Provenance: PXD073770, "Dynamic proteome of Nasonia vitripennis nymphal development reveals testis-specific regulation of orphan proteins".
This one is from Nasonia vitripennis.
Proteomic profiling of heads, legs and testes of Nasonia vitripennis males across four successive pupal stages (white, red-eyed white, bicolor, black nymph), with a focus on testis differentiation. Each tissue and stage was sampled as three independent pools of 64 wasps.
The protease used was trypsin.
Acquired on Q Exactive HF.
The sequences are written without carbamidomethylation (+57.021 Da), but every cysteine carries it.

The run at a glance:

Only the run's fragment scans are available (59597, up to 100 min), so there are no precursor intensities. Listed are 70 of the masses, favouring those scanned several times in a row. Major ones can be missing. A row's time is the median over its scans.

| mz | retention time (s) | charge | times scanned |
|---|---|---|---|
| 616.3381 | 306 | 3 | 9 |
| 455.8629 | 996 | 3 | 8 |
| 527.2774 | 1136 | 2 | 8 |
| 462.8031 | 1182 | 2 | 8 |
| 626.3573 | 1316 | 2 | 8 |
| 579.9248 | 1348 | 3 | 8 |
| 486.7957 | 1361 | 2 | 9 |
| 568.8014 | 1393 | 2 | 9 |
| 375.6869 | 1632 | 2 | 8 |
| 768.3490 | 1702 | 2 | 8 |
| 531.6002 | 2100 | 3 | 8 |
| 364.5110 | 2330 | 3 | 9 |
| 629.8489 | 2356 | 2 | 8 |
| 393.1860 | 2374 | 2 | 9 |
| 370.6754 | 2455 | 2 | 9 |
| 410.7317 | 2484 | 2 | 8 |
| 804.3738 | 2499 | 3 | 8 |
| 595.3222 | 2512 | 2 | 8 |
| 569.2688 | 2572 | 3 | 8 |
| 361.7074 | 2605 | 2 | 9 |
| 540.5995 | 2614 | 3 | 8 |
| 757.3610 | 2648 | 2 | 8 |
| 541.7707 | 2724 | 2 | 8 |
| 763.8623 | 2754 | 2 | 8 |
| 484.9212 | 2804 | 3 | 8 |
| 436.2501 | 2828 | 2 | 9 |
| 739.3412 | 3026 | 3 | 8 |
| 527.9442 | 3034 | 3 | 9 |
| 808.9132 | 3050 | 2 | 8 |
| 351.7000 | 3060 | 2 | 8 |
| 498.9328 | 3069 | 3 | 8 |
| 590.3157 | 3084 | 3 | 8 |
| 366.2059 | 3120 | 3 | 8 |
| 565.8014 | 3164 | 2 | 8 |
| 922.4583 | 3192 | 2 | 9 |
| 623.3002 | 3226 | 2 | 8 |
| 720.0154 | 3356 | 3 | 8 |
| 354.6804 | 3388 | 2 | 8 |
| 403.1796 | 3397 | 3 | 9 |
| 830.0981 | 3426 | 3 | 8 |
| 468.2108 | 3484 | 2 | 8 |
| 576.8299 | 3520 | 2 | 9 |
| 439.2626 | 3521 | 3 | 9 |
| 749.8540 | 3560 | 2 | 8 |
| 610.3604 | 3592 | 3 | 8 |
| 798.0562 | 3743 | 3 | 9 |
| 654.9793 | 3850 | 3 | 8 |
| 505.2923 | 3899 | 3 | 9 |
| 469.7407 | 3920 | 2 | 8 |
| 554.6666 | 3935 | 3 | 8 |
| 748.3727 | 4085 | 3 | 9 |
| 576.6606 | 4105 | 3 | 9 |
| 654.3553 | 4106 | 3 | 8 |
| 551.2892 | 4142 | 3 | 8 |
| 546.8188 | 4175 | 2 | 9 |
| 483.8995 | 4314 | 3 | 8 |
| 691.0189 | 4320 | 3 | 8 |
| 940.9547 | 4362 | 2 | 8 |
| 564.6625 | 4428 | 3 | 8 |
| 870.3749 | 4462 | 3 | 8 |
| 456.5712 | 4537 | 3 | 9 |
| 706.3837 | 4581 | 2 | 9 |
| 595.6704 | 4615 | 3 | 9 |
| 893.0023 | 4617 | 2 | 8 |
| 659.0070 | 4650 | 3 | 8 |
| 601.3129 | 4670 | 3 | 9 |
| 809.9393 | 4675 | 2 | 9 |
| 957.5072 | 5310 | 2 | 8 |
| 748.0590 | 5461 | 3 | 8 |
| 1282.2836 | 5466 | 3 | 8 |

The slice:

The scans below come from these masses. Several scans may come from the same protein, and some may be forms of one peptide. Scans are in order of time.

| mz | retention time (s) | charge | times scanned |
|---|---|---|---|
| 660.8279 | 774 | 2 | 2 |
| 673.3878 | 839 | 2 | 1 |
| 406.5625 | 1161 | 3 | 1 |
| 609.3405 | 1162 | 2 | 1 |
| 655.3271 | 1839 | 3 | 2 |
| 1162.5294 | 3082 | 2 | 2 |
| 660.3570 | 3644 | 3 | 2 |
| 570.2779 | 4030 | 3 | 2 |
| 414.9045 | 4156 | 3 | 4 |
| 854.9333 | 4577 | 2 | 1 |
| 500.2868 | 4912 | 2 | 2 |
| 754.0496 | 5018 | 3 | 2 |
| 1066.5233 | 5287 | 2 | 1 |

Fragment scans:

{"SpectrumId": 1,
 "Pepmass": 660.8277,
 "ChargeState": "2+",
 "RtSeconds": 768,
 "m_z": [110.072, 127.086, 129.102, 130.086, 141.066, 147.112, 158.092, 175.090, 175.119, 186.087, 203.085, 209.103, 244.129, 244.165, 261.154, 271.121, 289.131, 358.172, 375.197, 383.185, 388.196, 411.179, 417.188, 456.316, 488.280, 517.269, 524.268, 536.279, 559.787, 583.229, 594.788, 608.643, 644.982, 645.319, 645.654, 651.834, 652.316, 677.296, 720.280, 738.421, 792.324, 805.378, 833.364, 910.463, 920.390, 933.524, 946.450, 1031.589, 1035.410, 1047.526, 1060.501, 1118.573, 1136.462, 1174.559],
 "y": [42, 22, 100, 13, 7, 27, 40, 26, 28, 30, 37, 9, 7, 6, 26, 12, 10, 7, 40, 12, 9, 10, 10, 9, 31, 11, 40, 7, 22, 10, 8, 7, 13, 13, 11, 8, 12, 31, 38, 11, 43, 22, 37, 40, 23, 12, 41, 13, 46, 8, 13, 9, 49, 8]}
Peak identities: 147.112 (y1) | 261.154 (y2) | 375.197 (y3) | 488.280 (y4) | 738.421 (y6) | 910.463 (y8) | 1047.526 (y9) | 524.268 (y9 2+) | 1118.573 (y10) | 559.787 (y10 2+) | 203.085 (b2) | 411.179 (b4) | 583.229 (b6) | 720.280 (b7) | 833.364 (b8) | 417.188 (b8 2+) | 946.450 (b9) | 1060.501 (b10) | 129.102 (y1-H2O) | 130.086 (y1-NH3) | 244.129 (y2-NH3) | 358.172 (y3-NH3) | 175.090 (a2) | 383.185 (a4) | 805.378 (a8) | 652.316 (p-NH3 2+) | 209.103 (int. AH) | 110.072 (immonium H)
Suggested sequence: AMAHGDHIINNK (very strong, 99%)
From: RRM domain-containing protein (100120768, A0A7M7LRB5)

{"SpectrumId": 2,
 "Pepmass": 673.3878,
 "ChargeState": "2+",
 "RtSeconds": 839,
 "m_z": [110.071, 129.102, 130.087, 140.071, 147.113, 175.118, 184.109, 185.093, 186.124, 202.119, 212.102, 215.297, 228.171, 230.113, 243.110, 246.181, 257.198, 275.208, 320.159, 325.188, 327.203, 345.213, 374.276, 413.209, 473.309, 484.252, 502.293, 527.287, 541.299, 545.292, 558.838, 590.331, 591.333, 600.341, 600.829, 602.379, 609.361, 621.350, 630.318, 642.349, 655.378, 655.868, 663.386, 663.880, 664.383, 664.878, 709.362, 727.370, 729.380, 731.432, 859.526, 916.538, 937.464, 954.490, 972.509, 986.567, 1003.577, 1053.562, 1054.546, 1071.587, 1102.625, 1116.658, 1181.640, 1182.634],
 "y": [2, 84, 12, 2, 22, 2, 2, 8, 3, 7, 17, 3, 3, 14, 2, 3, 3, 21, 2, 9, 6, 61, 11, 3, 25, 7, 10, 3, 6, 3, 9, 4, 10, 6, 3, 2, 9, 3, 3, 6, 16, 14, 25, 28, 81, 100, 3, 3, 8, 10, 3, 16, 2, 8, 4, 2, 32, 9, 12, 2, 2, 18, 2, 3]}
Peak identities: 147.113 (y1) | 275.208 (y2) | 374.276 (y3) | 602.379 (y5) | 731.432 (y6) | 859.526 (y7) | 916.538 (y8) | 1003.577 (y9) | 502.293 (y9 2+) | 1116.658 (y10) | 558.838 (y10 2+) | 609.361 (y11 2+) | 230.113 (b2) | 972.509 (b9) | 1071.587 (b10) | 600.341 (b11 2+) | 129.102 (y1-H2O) | 130.087 (y1-NH3) | 257.198 (y2-H2O) | 986.567 (y9-NH3) | 212.102 (b2-H2O) | 325.188 (b3-H2O) | 413.209 (b4-NH3) | 727.370 (b7-NH3) | 954.490 (b9-H2O) | 1053.562 (b10-H2O) | 1054.546 (b10-NH3) | 527.287 (b10-H2O 2+) | 1181.640 (b11-H2O) | 1182.634 (b11-NH3) | 591.333 (b11-H2O 2+) | 202.119 (a2) | 664.383 (p-H2O 2+) | 664.878 (p-NH3 2+) | 186.124 (int. GK) | 228.171 (int. VK)
Suggested sequence: QTISGKEVEVKK (very strong, 99%)
From: RRM domain-containing protein (100120768, A0A7M7LRB5)

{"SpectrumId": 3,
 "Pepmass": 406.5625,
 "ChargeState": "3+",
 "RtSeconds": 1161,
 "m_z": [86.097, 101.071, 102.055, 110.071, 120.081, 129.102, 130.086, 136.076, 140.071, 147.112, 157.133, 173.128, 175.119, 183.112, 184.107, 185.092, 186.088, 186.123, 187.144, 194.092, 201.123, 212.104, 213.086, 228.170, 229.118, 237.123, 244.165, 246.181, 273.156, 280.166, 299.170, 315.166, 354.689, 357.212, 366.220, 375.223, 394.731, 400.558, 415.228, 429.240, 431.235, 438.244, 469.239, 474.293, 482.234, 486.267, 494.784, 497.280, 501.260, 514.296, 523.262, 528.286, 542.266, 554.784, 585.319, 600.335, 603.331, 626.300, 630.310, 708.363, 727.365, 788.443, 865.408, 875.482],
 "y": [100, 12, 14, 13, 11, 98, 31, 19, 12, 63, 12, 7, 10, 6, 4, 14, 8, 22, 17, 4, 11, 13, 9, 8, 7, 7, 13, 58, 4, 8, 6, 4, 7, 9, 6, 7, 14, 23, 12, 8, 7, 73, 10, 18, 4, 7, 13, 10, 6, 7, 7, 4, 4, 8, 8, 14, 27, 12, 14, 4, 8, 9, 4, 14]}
Against scan 2, this peptide measures about 128.10 Da lighter. Shared peaks include scan 2's y1. Moved by the same mass: that scan's y3 to 246.181 (y2 here), y5 to 474.293 (y4 here), y6 to 603.331 (y5 here), y8 to 788.443 (y7 here), y9 to 875.482 (y8 here).
Peak identities: 147.112 (y1) | 246.181 (y2) | 375.223 (y3) | 474.293 (y4) | 603.331 (y5) | 366.220 (y6 2+) | 788.443 (y7) | 394.731 (y7 2+) | 875.482 (y8) | 438.244 (y8 2+) | 494.784 (y9 2+) | 129.102 (y1-H2O) | 130.086 (y1-NH3) | 228.170 (y2-H2O) | 357.212 (y3-H2O) | 585.319 (y5-H2O) | 429.240 (y8-H2O 2+) | 486.267 (y9-NH3 2+) | 212.104 (b2-H2O) | 213.086 (b2-NH3) | 469.239 (b5-H2O) | 299.170 (b6-H2O 2+) | 727.365 (b7-NH3) | 101.071 (a1) | 400.558 (p-H2O 3+) | 173.128 (int. IS-CO) | 183.112 (int. IS-H2O) | 186.123 (int. GK) | 201.123 (int. IS) | 229.118 (int. EV) | 273.156 (int. SGK) | 315.166 (int. GKE) | 86.097 (immonium L/I) | 102.055 (immonium E)
Suggested sequence: QTISGKEVEVK (very strong, 99%)
From: RRM domain-containing protein (100120768, A0A7M7LRB5)

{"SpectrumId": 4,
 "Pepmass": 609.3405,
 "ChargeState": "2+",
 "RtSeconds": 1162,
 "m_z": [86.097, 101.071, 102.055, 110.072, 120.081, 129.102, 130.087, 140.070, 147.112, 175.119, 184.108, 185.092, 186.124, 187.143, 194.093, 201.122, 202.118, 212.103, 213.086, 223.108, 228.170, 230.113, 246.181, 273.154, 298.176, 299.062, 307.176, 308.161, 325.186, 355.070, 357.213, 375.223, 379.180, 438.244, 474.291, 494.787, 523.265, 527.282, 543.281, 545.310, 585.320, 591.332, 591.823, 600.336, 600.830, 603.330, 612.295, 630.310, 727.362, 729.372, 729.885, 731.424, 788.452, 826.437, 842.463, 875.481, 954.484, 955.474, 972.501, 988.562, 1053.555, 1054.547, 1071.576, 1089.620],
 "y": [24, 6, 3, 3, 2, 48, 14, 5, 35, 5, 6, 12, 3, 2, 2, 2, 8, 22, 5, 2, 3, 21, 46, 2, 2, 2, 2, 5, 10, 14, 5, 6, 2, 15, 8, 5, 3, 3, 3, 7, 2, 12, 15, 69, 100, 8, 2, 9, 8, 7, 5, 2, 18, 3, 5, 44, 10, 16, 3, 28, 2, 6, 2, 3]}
The same neutral mass as scan 3, at another charge and at about the same time. The peaks in common include that scan's y2, y3, y4, y5, y7, y8, y8 2+ and y9 2+.
Peak identities: 147.112 (y1) | 246.181 (y2) | 375.223 (y3) | 474.291 (y4) | 603.330 (y5) | 731.424 (y6) | 788.452 (y7) | 875.481 (y8) | 438.244 (y8 2+) | 988.562 (y9) | 494.787 (y9 2+) | 1089.620 (y10) | 545.310 (y10 2+) | 230.113 (b2) | 972.501 (b9) | 1071.576 (b10) | 129.102 (y1-H2O) | 130.087 (y1-NH3) | 228.170 (y2-H2O) | 357.213 (y3-H2O) | 585.320 (y5-H2O) | 212.103 (b2-H2O) | 213.086 (b2-NH3) | 325.186 (b3-H2O) | 727.362 (b7-NH3) | 954.484 (b9-H2O) | 955.474 (b9-NH3) | 1053.555 (b10-H2O) | 1054.547 (b10-NH3) | 527.282 (b10-H2O 2+) | 101.071 (a1) | 202.118 (a2) | 600.336 (p-H2O 2+) | 600.830 (p-NH3 2+) | 186.124 (int. GK) | 201.122 (int. IS) | 273.154 (int. SGK) | 86.097 (immonium L/I) | 102.055 (immonium E)
Suggested sequence: QTISGKEVEVK (very strong, 99%)
From: RRM domain-containing protein (100120768, A0A7M7LRB5)

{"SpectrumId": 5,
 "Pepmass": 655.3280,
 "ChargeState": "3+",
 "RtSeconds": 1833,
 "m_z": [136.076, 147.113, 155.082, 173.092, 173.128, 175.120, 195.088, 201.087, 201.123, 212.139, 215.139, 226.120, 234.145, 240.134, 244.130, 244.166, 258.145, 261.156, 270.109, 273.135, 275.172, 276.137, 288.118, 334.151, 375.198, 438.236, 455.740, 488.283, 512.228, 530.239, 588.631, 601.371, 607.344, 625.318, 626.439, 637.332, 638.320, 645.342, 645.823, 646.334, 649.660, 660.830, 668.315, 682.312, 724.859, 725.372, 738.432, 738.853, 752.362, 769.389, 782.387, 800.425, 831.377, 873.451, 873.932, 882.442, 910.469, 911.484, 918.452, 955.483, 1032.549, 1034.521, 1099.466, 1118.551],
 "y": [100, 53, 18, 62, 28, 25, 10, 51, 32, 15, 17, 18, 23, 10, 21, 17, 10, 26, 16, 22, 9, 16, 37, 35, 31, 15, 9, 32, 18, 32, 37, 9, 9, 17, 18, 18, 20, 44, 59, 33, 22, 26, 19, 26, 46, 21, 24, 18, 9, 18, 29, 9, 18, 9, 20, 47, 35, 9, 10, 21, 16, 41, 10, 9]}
Compared with scan 1, this peptide measures about 643.32 Da heavier. Recurring here: scan 1's y1, y2, y3, y4, y6, y8 and y10. Moved by the same mass, divided by the ion's charge: scan 1's b8 2+ to 738.853 (b14 2+ here).
Peak identities: 147.113 (y1) | 261.156 (y2) | 375.198 (y3) | 488.283 (y4) | 601.371 (y5) | 738.432 (y6) | 910.469 (y8) | 455.740 (y8 2+) | 1118.551 (y10) | 625.318 (y11 2+) | 660.830 (y12 2+) | 782.387 (y14 2+) | 882.442 (y16 2+) | 588.631 (y16 3+) | 201.087 (b2) | 288.118 (b3) | 682.312 (b13 2+) | 738.853 (b14 2+) | 244.130 (y2-NH3) | 873.451 (y16-H2O 2+) | 873.932 (y16-NH3 2+) | 270.109 (b3-H2O) | 173.092 (a2) | 649.660 (p-NH3 3+)
Suggested sequence: AESLDKAMAHGDHIINNK (very strong, 99%)
From: RRM domain-containing protein (100120768, A0A7M7LRB5)

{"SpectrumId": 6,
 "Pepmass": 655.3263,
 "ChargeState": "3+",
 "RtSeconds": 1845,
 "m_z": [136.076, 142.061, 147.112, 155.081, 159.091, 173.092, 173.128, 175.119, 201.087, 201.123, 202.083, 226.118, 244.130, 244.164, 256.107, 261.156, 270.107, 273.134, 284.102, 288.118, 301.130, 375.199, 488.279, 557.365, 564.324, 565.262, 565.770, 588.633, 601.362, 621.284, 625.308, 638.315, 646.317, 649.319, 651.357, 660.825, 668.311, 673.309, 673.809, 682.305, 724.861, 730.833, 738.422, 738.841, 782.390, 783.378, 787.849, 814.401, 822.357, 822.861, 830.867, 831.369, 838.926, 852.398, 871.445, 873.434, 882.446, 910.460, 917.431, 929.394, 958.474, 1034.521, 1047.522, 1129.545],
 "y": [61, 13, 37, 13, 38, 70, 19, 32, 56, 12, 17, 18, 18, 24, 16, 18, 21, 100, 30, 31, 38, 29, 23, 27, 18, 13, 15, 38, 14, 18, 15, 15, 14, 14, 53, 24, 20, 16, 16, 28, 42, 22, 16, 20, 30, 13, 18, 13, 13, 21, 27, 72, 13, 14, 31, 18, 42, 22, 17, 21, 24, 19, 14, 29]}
Same precursor as scan 5 and at about the same time. Shared peaks include that scan's y5, y6, y8, y11 2+, y12 2+, y14 2+, y16 2+ and y16 3+.
Peak identities: 147.112 (y1) | 261.156 (y2) | 375.199 (y3) | 488.279 (y4) | 601.362 (y5) | 738.422 (y6) | 910.460 (y8) | 1047.522 (y9) | 625.308 (y11 2+) | 660.825 (y12 2+) | 724.861 (y13 2+) | 782.390 (y14 2+) | 838.926 (y15 2+) | 882.446 (y16 2+) | 588.633 (y16 3+) | 201.087 (b2) | 288.118 (b3) | 917.431 (b9) | 682.305 (b13 2+) | 738.841 (b14 2+) | 852.398 (b16 2+) | 244.130 (y2-NH3) | 873.434 (y16-H2O 2+) | 270.107 (b3-H2O) | 673.309 (b13-H2O 2+) | 173.092 (a2) | 649.319 (p-H2O 3+) | 673.809 (b13-H2O 2+ isotope)
Suggested sequence: AESLDKAMAHGDHIINNK (very strong, 99%)
From: RRM domain-containing protein (100120768, A0A7M7LRB5)
Likely co-fragmented peptide: NWSNNSEGNSGYSGGFKR, 3+, precursor 654.29. Ions: 175.119 (y1) | 301.130 (b2) | 564.324 (y5) | 651.357 (y6) | 871.445 (y8) | 958.474 (y9)

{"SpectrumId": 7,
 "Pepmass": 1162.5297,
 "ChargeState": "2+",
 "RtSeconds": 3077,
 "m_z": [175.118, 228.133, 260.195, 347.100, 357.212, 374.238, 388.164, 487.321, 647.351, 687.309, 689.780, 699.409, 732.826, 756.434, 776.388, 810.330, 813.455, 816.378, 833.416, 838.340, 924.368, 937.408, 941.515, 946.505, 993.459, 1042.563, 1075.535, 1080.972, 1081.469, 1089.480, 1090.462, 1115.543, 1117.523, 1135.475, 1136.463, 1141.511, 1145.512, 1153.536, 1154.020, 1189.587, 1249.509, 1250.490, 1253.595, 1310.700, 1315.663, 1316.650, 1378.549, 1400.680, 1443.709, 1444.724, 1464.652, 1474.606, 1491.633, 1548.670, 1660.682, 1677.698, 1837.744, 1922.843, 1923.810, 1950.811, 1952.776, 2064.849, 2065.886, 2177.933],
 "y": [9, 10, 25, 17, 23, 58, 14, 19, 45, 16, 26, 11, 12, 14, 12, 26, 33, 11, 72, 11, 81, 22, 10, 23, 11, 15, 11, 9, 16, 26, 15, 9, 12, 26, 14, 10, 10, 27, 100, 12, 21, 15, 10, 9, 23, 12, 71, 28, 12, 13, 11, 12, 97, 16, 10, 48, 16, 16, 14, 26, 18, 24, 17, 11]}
Peak identities: no ion series assigned
Suggested sequence: no reliable match

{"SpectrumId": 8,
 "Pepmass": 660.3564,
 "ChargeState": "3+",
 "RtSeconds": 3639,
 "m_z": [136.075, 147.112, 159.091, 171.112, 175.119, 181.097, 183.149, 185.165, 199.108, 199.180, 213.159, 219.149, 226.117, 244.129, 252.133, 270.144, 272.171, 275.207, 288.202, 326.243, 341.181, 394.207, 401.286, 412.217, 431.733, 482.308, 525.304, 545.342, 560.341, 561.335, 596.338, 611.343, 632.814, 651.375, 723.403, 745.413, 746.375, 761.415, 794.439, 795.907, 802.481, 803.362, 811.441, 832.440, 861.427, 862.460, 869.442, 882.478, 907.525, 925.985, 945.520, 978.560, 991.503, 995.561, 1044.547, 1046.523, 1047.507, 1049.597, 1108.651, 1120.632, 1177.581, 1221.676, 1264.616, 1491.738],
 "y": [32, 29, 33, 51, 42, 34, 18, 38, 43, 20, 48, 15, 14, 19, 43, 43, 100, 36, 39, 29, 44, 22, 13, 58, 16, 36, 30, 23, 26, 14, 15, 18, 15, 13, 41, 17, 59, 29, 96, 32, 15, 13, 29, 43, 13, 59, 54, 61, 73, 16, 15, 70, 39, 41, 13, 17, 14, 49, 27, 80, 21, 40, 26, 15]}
Peak identities: 175.119 (y1) | 288.202 (y2) | 761.415 (y6) | 862.460 (y7) | 431.733 (y7 2+) | 991.503 (y8) | 1177.581 (y9) | 1264.616 (y10) | 632.814 (y10 2+) | 1491.738 (y13) | 746.375 (y13 2+) | 795.907 (y14 2+) | 869.442 (y15 2+) | 925.985 (y16 2+) | 545.342 (b5) | 802.481 (b8) | 159.091 (immonium W)
Suggested sequence: KLFVGGLSWETTDKELR (very strong, 99%)
From: RRM domain-containing protein (100120768, A0A7M7LRB5)
Likely co-fragmented peptide: LVIIANNTPPLR, 2+, precursor 660.90. Ions: 213.159 (b2) | 326.243 (b3) | 482.308 (y4) | 811.441 (y7) | 882.478 (y8) | 995.561 (y9) | 1108.651 (y10)

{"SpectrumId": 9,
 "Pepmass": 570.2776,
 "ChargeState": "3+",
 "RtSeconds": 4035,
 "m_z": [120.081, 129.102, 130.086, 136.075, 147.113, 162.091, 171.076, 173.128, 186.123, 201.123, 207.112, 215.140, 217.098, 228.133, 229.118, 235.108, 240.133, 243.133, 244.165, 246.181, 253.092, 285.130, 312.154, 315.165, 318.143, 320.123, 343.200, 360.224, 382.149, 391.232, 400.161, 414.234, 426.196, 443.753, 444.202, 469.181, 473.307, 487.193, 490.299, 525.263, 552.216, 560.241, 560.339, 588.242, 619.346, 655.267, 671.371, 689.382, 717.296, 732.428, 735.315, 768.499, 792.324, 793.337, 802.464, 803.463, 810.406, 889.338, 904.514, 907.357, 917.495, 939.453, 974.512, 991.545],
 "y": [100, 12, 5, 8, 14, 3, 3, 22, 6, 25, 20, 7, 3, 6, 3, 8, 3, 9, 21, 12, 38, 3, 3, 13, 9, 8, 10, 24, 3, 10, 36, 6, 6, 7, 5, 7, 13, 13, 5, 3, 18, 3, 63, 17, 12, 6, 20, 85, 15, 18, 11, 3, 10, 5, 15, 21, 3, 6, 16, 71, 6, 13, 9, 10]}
Peak identities: 147.113 (y1) | 246.181 (y2) | 360.224 (y3) | 473.307 (y4) | 560.339 (y5) | 689.382 (y6) | 802.464 (y7) | 917.495 (y8) | 974.512 (y9) | 253.092 (b2) | 400.161 (b3) | 487.193 (b4) | 588.242 (b5) | 735.315 (b6) | 792.324 (b7) | 907.357 (b8) | 129.102 (y1-H2O) | 130.086 (y1-NH3) | 343.200 (y3-NH3) | 671.371 (y6-H2O) | 382.149 (b3-H2O) | 469.181 (b4-H2O) | 717.296 (b6-H2O) | 889.338 (b8-H2O) | 173.128 (int. SI-CO) | 201.123 (int. SI) | 215.140 (int. IE-CO) | 228.133 (int. IN) | 229.118 (int. DI) | 243.133 (int. IE) | 315.165 (int. SIN) | 320.123 (int. FGD) | 414.234 (int. SINV) | 120.081 (immonium F)
Suggested sequence: DHFSTFGDIESINVK (very strong, 99%)
From: RRM domain-containing protein (100120768, A0A7M7LRB5)
Likely co-fragmented peptide: FSTALEVFPK, 2+, precursor 569.81. Ions: 235.108 (b2) | 244.165 (y2) | 391.232 (y3) | 490.299 (y4) | 619.346 (y5) | 732.428 (y6) | 803.463 (y7) | 904.514 (y8) | 991.545 (y9)

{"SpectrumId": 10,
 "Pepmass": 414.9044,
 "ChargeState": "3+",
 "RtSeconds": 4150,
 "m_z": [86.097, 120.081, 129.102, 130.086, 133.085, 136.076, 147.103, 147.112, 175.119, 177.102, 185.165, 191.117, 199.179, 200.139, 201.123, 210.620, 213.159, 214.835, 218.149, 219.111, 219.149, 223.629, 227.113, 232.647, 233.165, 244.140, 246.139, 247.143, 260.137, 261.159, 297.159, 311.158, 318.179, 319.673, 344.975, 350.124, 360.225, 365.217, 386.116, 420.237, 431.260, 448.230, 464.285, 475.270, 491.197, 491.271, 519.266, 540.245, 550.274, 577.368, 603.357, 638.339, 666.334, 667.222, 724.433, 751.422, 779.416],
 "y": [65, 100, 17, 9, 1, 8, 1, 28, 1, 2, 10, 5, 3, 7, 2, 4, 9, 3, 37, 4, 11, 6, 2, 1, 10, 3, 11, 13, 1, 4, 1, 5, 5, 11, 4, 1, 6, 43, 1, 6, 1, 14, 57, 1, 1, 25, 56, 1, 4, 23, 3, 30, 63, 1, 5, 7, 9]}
Peak identities: 147.112 (y1) | 218.149 (y2) | 365.217 (y3) | 464.285 (y4) | 232.647 (y4 2+) | 577.368 (y5) | 724.433 (y6) | 244.140 (b2) | 448.230 (b4) | 519.266 (b5) | 260.137 (b5 2+) | 666.334 (b6) | 779.416 (b7) | 129.102 (y1-H2O) | 130.086 (y1-NH3) | 200.139 (y2-H2O) | 201.123 (y2-NH3) | 227.113 (b2-NH3) | 420.237 (a4) | 491.271 (a5) | 638.339 (a6) | 751.422 (a7) | 185.165 (int. IV-CO) | 191.117 (int. FA-CO) | 213.159 (int. IV) | 219.111 (int. FA) | 219.149 (int. VF-CO) | 233.165 (int. FI-CO) | 247.143 (int. VF) | 261.159 (int. FI) | 318.179 (int. VFA) | 360.225 (int. FIV) | 86.097 (immonium L/I) | 120.081 (immonium F)
Suggested sequence: SRGFAFIVFAK (very strong, 99%)
From: RRM domain-containing protein (100120768, A0A7M7LRB5)

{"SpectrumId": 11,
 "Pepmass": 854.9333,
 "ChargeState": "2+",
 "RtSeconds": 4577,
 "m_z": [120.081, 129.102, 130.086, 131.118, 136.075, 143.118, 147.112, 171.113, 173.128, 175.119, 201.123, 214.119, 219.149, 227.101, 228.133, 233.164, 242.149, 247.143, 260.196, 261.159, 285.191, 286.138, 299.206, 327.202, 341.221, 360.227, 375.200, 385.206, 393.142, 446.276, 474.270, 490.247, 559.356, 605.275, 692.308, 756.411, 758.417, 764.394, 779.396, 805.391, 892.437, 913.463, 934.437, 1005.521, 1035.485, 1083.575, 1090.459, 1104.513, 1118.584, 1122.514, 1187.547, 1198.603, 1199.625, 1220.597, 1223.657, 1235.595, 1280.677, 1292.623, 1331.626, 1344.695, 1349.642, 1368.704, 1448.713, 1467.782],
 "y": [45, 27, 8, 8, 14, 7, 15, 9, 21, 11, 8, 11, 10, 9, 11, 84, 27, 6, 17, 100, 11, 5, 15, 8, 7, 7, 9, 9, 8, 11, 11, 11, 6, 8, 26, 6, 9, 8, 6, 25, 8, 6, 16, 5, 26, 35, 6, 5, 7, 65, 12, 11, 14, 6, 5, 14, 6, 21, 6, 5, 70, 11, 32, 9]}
Peak identities: 147.112 (y1) | 260.196 (y2) | 490.247 (y4) | 605.275 (y5) | 692.308 (y6) | 805.391 (y7) | 934.437 (y8) | 1035.485 (y9) | 1122.514 (y10) | 1235.595 (y11) | 1292.623 (y12) | 1349.642 (y13) | 1448.713 (y14) | 261.159 (b2) | 360.227 (b3) | 474.270 (b5) | 129.102 (y1-H2O) | 130.086 (y1-NH3) | 1104.513 (y10-H2O) | 1331.626 (y13-H2O) | 233.164 (a2) | 446.276 (a5) | 143.118 (int. GL-CO) | 171.113 (int. GL) | 173.128 (int. LS-CO) | 201.123 (int. LS) | 214.119 (int. VGG) | 219.149 (int. FV-CO) | 228.133 (int. GGL) | 247.143 (int. FV) | 327.202 (int. VGGL) | 120.081 (immonium F)
Suggested sequence: IFVGGLSTELSDDDIK (very strong, 99%)
From: RRM domain-containing protein (100120768, A0A7M7LRB5)

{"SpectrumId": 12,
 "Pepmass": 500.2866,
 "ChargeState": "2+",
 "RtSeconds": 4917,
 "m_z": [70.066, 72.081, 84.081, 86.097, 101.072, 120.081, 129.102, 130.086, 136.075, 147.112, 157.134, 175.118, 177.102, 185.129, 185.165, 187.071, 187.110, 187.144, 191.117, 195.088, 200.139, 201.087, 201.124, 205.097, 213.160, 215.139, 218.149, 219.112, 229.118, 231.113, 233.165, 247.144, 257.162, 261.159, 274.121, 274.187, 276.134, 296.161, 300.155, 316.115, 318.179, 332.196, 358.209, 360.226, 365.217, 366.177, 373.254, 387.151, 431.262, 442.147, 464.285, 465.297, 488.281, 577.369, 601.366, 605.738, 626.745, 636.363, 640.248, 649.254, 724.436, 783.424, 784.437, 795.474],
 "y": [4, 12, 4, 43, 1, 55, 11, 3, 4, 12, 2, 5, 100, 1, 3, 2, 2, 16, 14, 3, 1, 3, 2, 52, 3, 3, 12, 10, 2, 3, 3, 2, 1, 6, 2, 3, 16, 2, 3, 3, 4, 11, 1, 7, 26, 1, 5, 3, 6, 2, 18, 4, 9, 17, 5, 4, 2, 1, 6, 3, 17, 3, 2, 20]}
Against scan 10, the neutral mass is about 243.13 Da lighter. The peaks in common include scan 10's y1, y2, y3, y4, y5 and y6. Moved by the same mass: that scan's b4 to 205.097 (b2 here), b5 to 276.134 (b3 here).
Peak identities: 147.112 (y1) | 218.149 (y2) | 365.217 (y3) | 464.285 (y4) | 577.369 (y5) | 724.436 (y6) | 795.474 (y7) | 205.097 (b2) | 276.134 (b3) | 129.102 (y1-H2O) | 130.086 (y1-NH3) | 200.139 (y2-H2O) | 201.124 (y2-NH3) | 177.102 (a2) | 185.165 (int. IV-CO) | 191.117 (int. FA-CO) | 213.160 (int. IV) | 219.112 (int. FA) | 233.165 (int. FI-CO) | 247.144 (int. VF) | 261.159 (int. FI) | 318.179 (int. VFA) | 332.196 (int. AFI) | 360.226 (int. FIV) | 431.262 (int. AFIV) | 72.081 (immonium V) | 84.081 (immonium K-NH3) | 86.097 (immonium L/I) | 120.081 (immonium F)
Suggested sequence: GFAFIVFAK (very strong, 99%)
From: RRM domain-containing protein (100120768, A0A7M7LRB5)

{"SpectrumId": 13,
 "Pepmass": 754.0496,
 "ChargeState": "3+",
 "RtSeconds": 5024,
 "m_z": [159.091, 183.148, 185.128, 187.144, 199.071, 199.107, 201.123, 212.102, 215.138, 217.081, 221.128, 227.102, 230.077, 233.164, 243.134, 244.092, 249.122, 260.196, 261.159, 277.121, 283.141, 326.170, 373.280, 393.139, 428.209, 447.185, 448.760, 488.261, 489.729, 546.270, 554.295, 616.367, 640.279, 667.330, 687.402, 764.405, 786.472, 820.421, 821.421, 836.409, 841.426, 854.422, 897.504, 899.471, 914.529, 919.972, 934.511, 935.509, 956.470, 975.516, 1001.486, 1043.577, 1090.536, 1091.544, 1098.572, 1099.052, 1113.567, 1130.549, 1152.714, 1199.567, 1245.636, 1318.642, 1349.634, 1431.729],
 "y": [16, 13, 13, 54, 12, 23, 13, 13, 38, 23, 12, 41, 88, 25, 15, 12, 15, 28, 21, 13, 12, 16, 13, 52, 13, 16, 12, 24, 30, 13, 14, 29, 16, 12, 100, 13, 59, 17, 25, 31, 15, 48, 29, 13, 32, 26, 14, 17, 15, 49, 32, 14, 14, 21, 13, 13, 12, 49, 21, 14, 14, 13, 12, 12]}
Peak identities: 260.196 (y2) | 373.280 (y3) | 187.144 (y3 2+) | 616.367 (y5) | 687.402 (y6) | 786.472 (y7) | 914.529 (y8) | 1043.577 (y9) | 854.422 (b7) | 1001.486 (b8) | 897.504 (y8-NH3) | 448.760 (y8-H2O 2+) | 1113.567 (y10-NH3) | 836.409 (b7-H2O)
Suggested sequence: KGFCFITFESEQVANELLK (very strong, 99%)
From: RRM domain-containing protein (100120768, A0A7M7LRB5)

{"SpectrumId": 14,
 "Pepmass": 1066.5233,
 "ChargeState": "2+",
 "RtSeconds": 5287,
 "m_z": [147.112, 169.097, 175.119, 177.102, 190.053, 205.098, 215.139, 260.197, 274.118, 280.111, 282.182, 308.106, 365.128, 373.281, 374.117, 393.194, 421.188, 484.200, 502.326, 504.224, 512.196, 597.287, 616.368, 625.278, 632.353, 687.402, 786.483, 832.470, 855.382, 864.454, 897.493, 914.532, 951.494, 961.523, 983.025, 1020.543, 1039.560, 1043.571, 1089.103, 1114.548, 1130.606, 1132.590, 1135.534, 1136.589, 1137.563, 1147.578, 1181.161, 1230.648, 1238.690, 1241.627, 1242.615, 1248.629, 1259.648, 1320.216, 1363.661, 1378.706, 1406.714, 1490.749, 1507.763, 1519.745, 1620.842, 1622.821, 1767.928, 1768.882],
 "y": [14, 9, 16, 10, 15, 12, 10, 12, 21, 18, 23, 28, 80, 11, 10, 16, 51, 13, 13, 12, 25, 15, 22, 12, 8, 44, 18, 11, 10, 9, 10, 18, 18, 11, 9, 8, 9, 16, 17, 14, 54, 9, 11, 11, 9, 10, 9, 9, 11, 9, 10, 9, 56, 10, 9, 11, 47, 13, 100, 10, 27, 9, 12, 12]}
Relative to scan 13, this peptide measures about 128.09 Da lighter. The peaks in common include scan 13's y2, y3, y5, y6, y8 and y9.
Peak identities: 147.112 (y1) | 260.197 (y2) | 373.281 (y3) | 502.326 (y4) | 616.368 (y5) | 687.402 (y6) | 914.532 (y8) | 1043.571 (y9) | 1130.606 (y10) | 1259.648 (y11) | 1406.714 (y12) | 1507.763 (y13) | 1620.842 (y14) | 1767.928 (y15) | 205.098 (b2) | 365.128 (b3) | 512.196 (b4) | 625.278 (b5) | 1241.627 (y11-H2O) | 1242.615 (y11-NH3) | 1490.749 (y13-NH3) | 855.382 (b7-H2O) | 177.102 (a2) | 484.200 (a4) | 597.287 (a5) | 215.139 (int. IT) | 280.111 (int. FC-CO) | 308.106 (int. FC) | 421.188 (int. CFI)
Suggested sequence: GFCFITFESEQVANELLK (very strong, 99%)
From: RRM domain-containing protein (100120768, A0A7M7LRB5)

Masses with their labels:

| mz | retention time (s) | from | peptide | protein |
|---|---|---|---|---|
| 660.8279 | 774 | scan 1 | AMAHGDHIINNK | RRM domain-containing protein (A0A7M7LRB5) |
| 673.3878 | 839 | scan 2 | QTISGKEVEVKK | RRM domain-containing protein (A0A7M7LRB5) |
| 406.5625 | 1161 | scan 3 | QTISGKEVEVK | RRM domain-containing protein (A0A7M7LRB5) |
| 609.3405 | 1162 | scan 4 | QTISGKEVEVK | RRM domain-containing protein (A0A7M7LRB5) |
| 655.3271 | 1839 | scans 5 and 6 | AESLDKAMAHGDHIINNK | RRM domain-containing protein (A0A7M7LRB5) |
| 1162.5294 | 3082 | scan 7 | unknown | - |
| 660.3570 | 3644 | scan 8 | KLFVGGLSWETTDKELR | RRM domain-containing protein (A0A7M7LRB5) |
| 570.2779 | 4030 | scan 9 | DHFSTFGDIESINVK | RRM domain-containing protein (A0A7M7LRB5) |
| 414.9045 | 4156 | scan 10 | SRGFAFIVFAK | RRM domain-containing protein (A0A7M7LRB5) |
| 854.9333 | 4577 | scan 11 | IFVGGLSTELSDDDIK | RRM domain-containing protein (A0A7M7LRB5) |
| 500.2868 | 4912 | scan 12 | GFAFIVFAK | RRM domain-containing protein (A0A7M7LRB5) |
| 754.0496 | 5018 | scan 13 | KGFCFITFESEQVANELLK | RRM domain-containing protein (A0A7M7LRB5) |
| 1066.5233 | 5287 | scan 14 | GFCFITFESEQVANELLK | RRM domain-containing protein (A0A7M7LRB5) |

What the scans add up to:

- Scans 1, 2, 3, 4, 5, 6, 8, 9, 10, 11, 12, 13 and 14: 11 peptides of RRM domain-containing protein (100120768, A0A7M7LRB5). These scans cover residues 57-88, 96-124, 138-153, 177-195 and 199-210 of its 358 residues.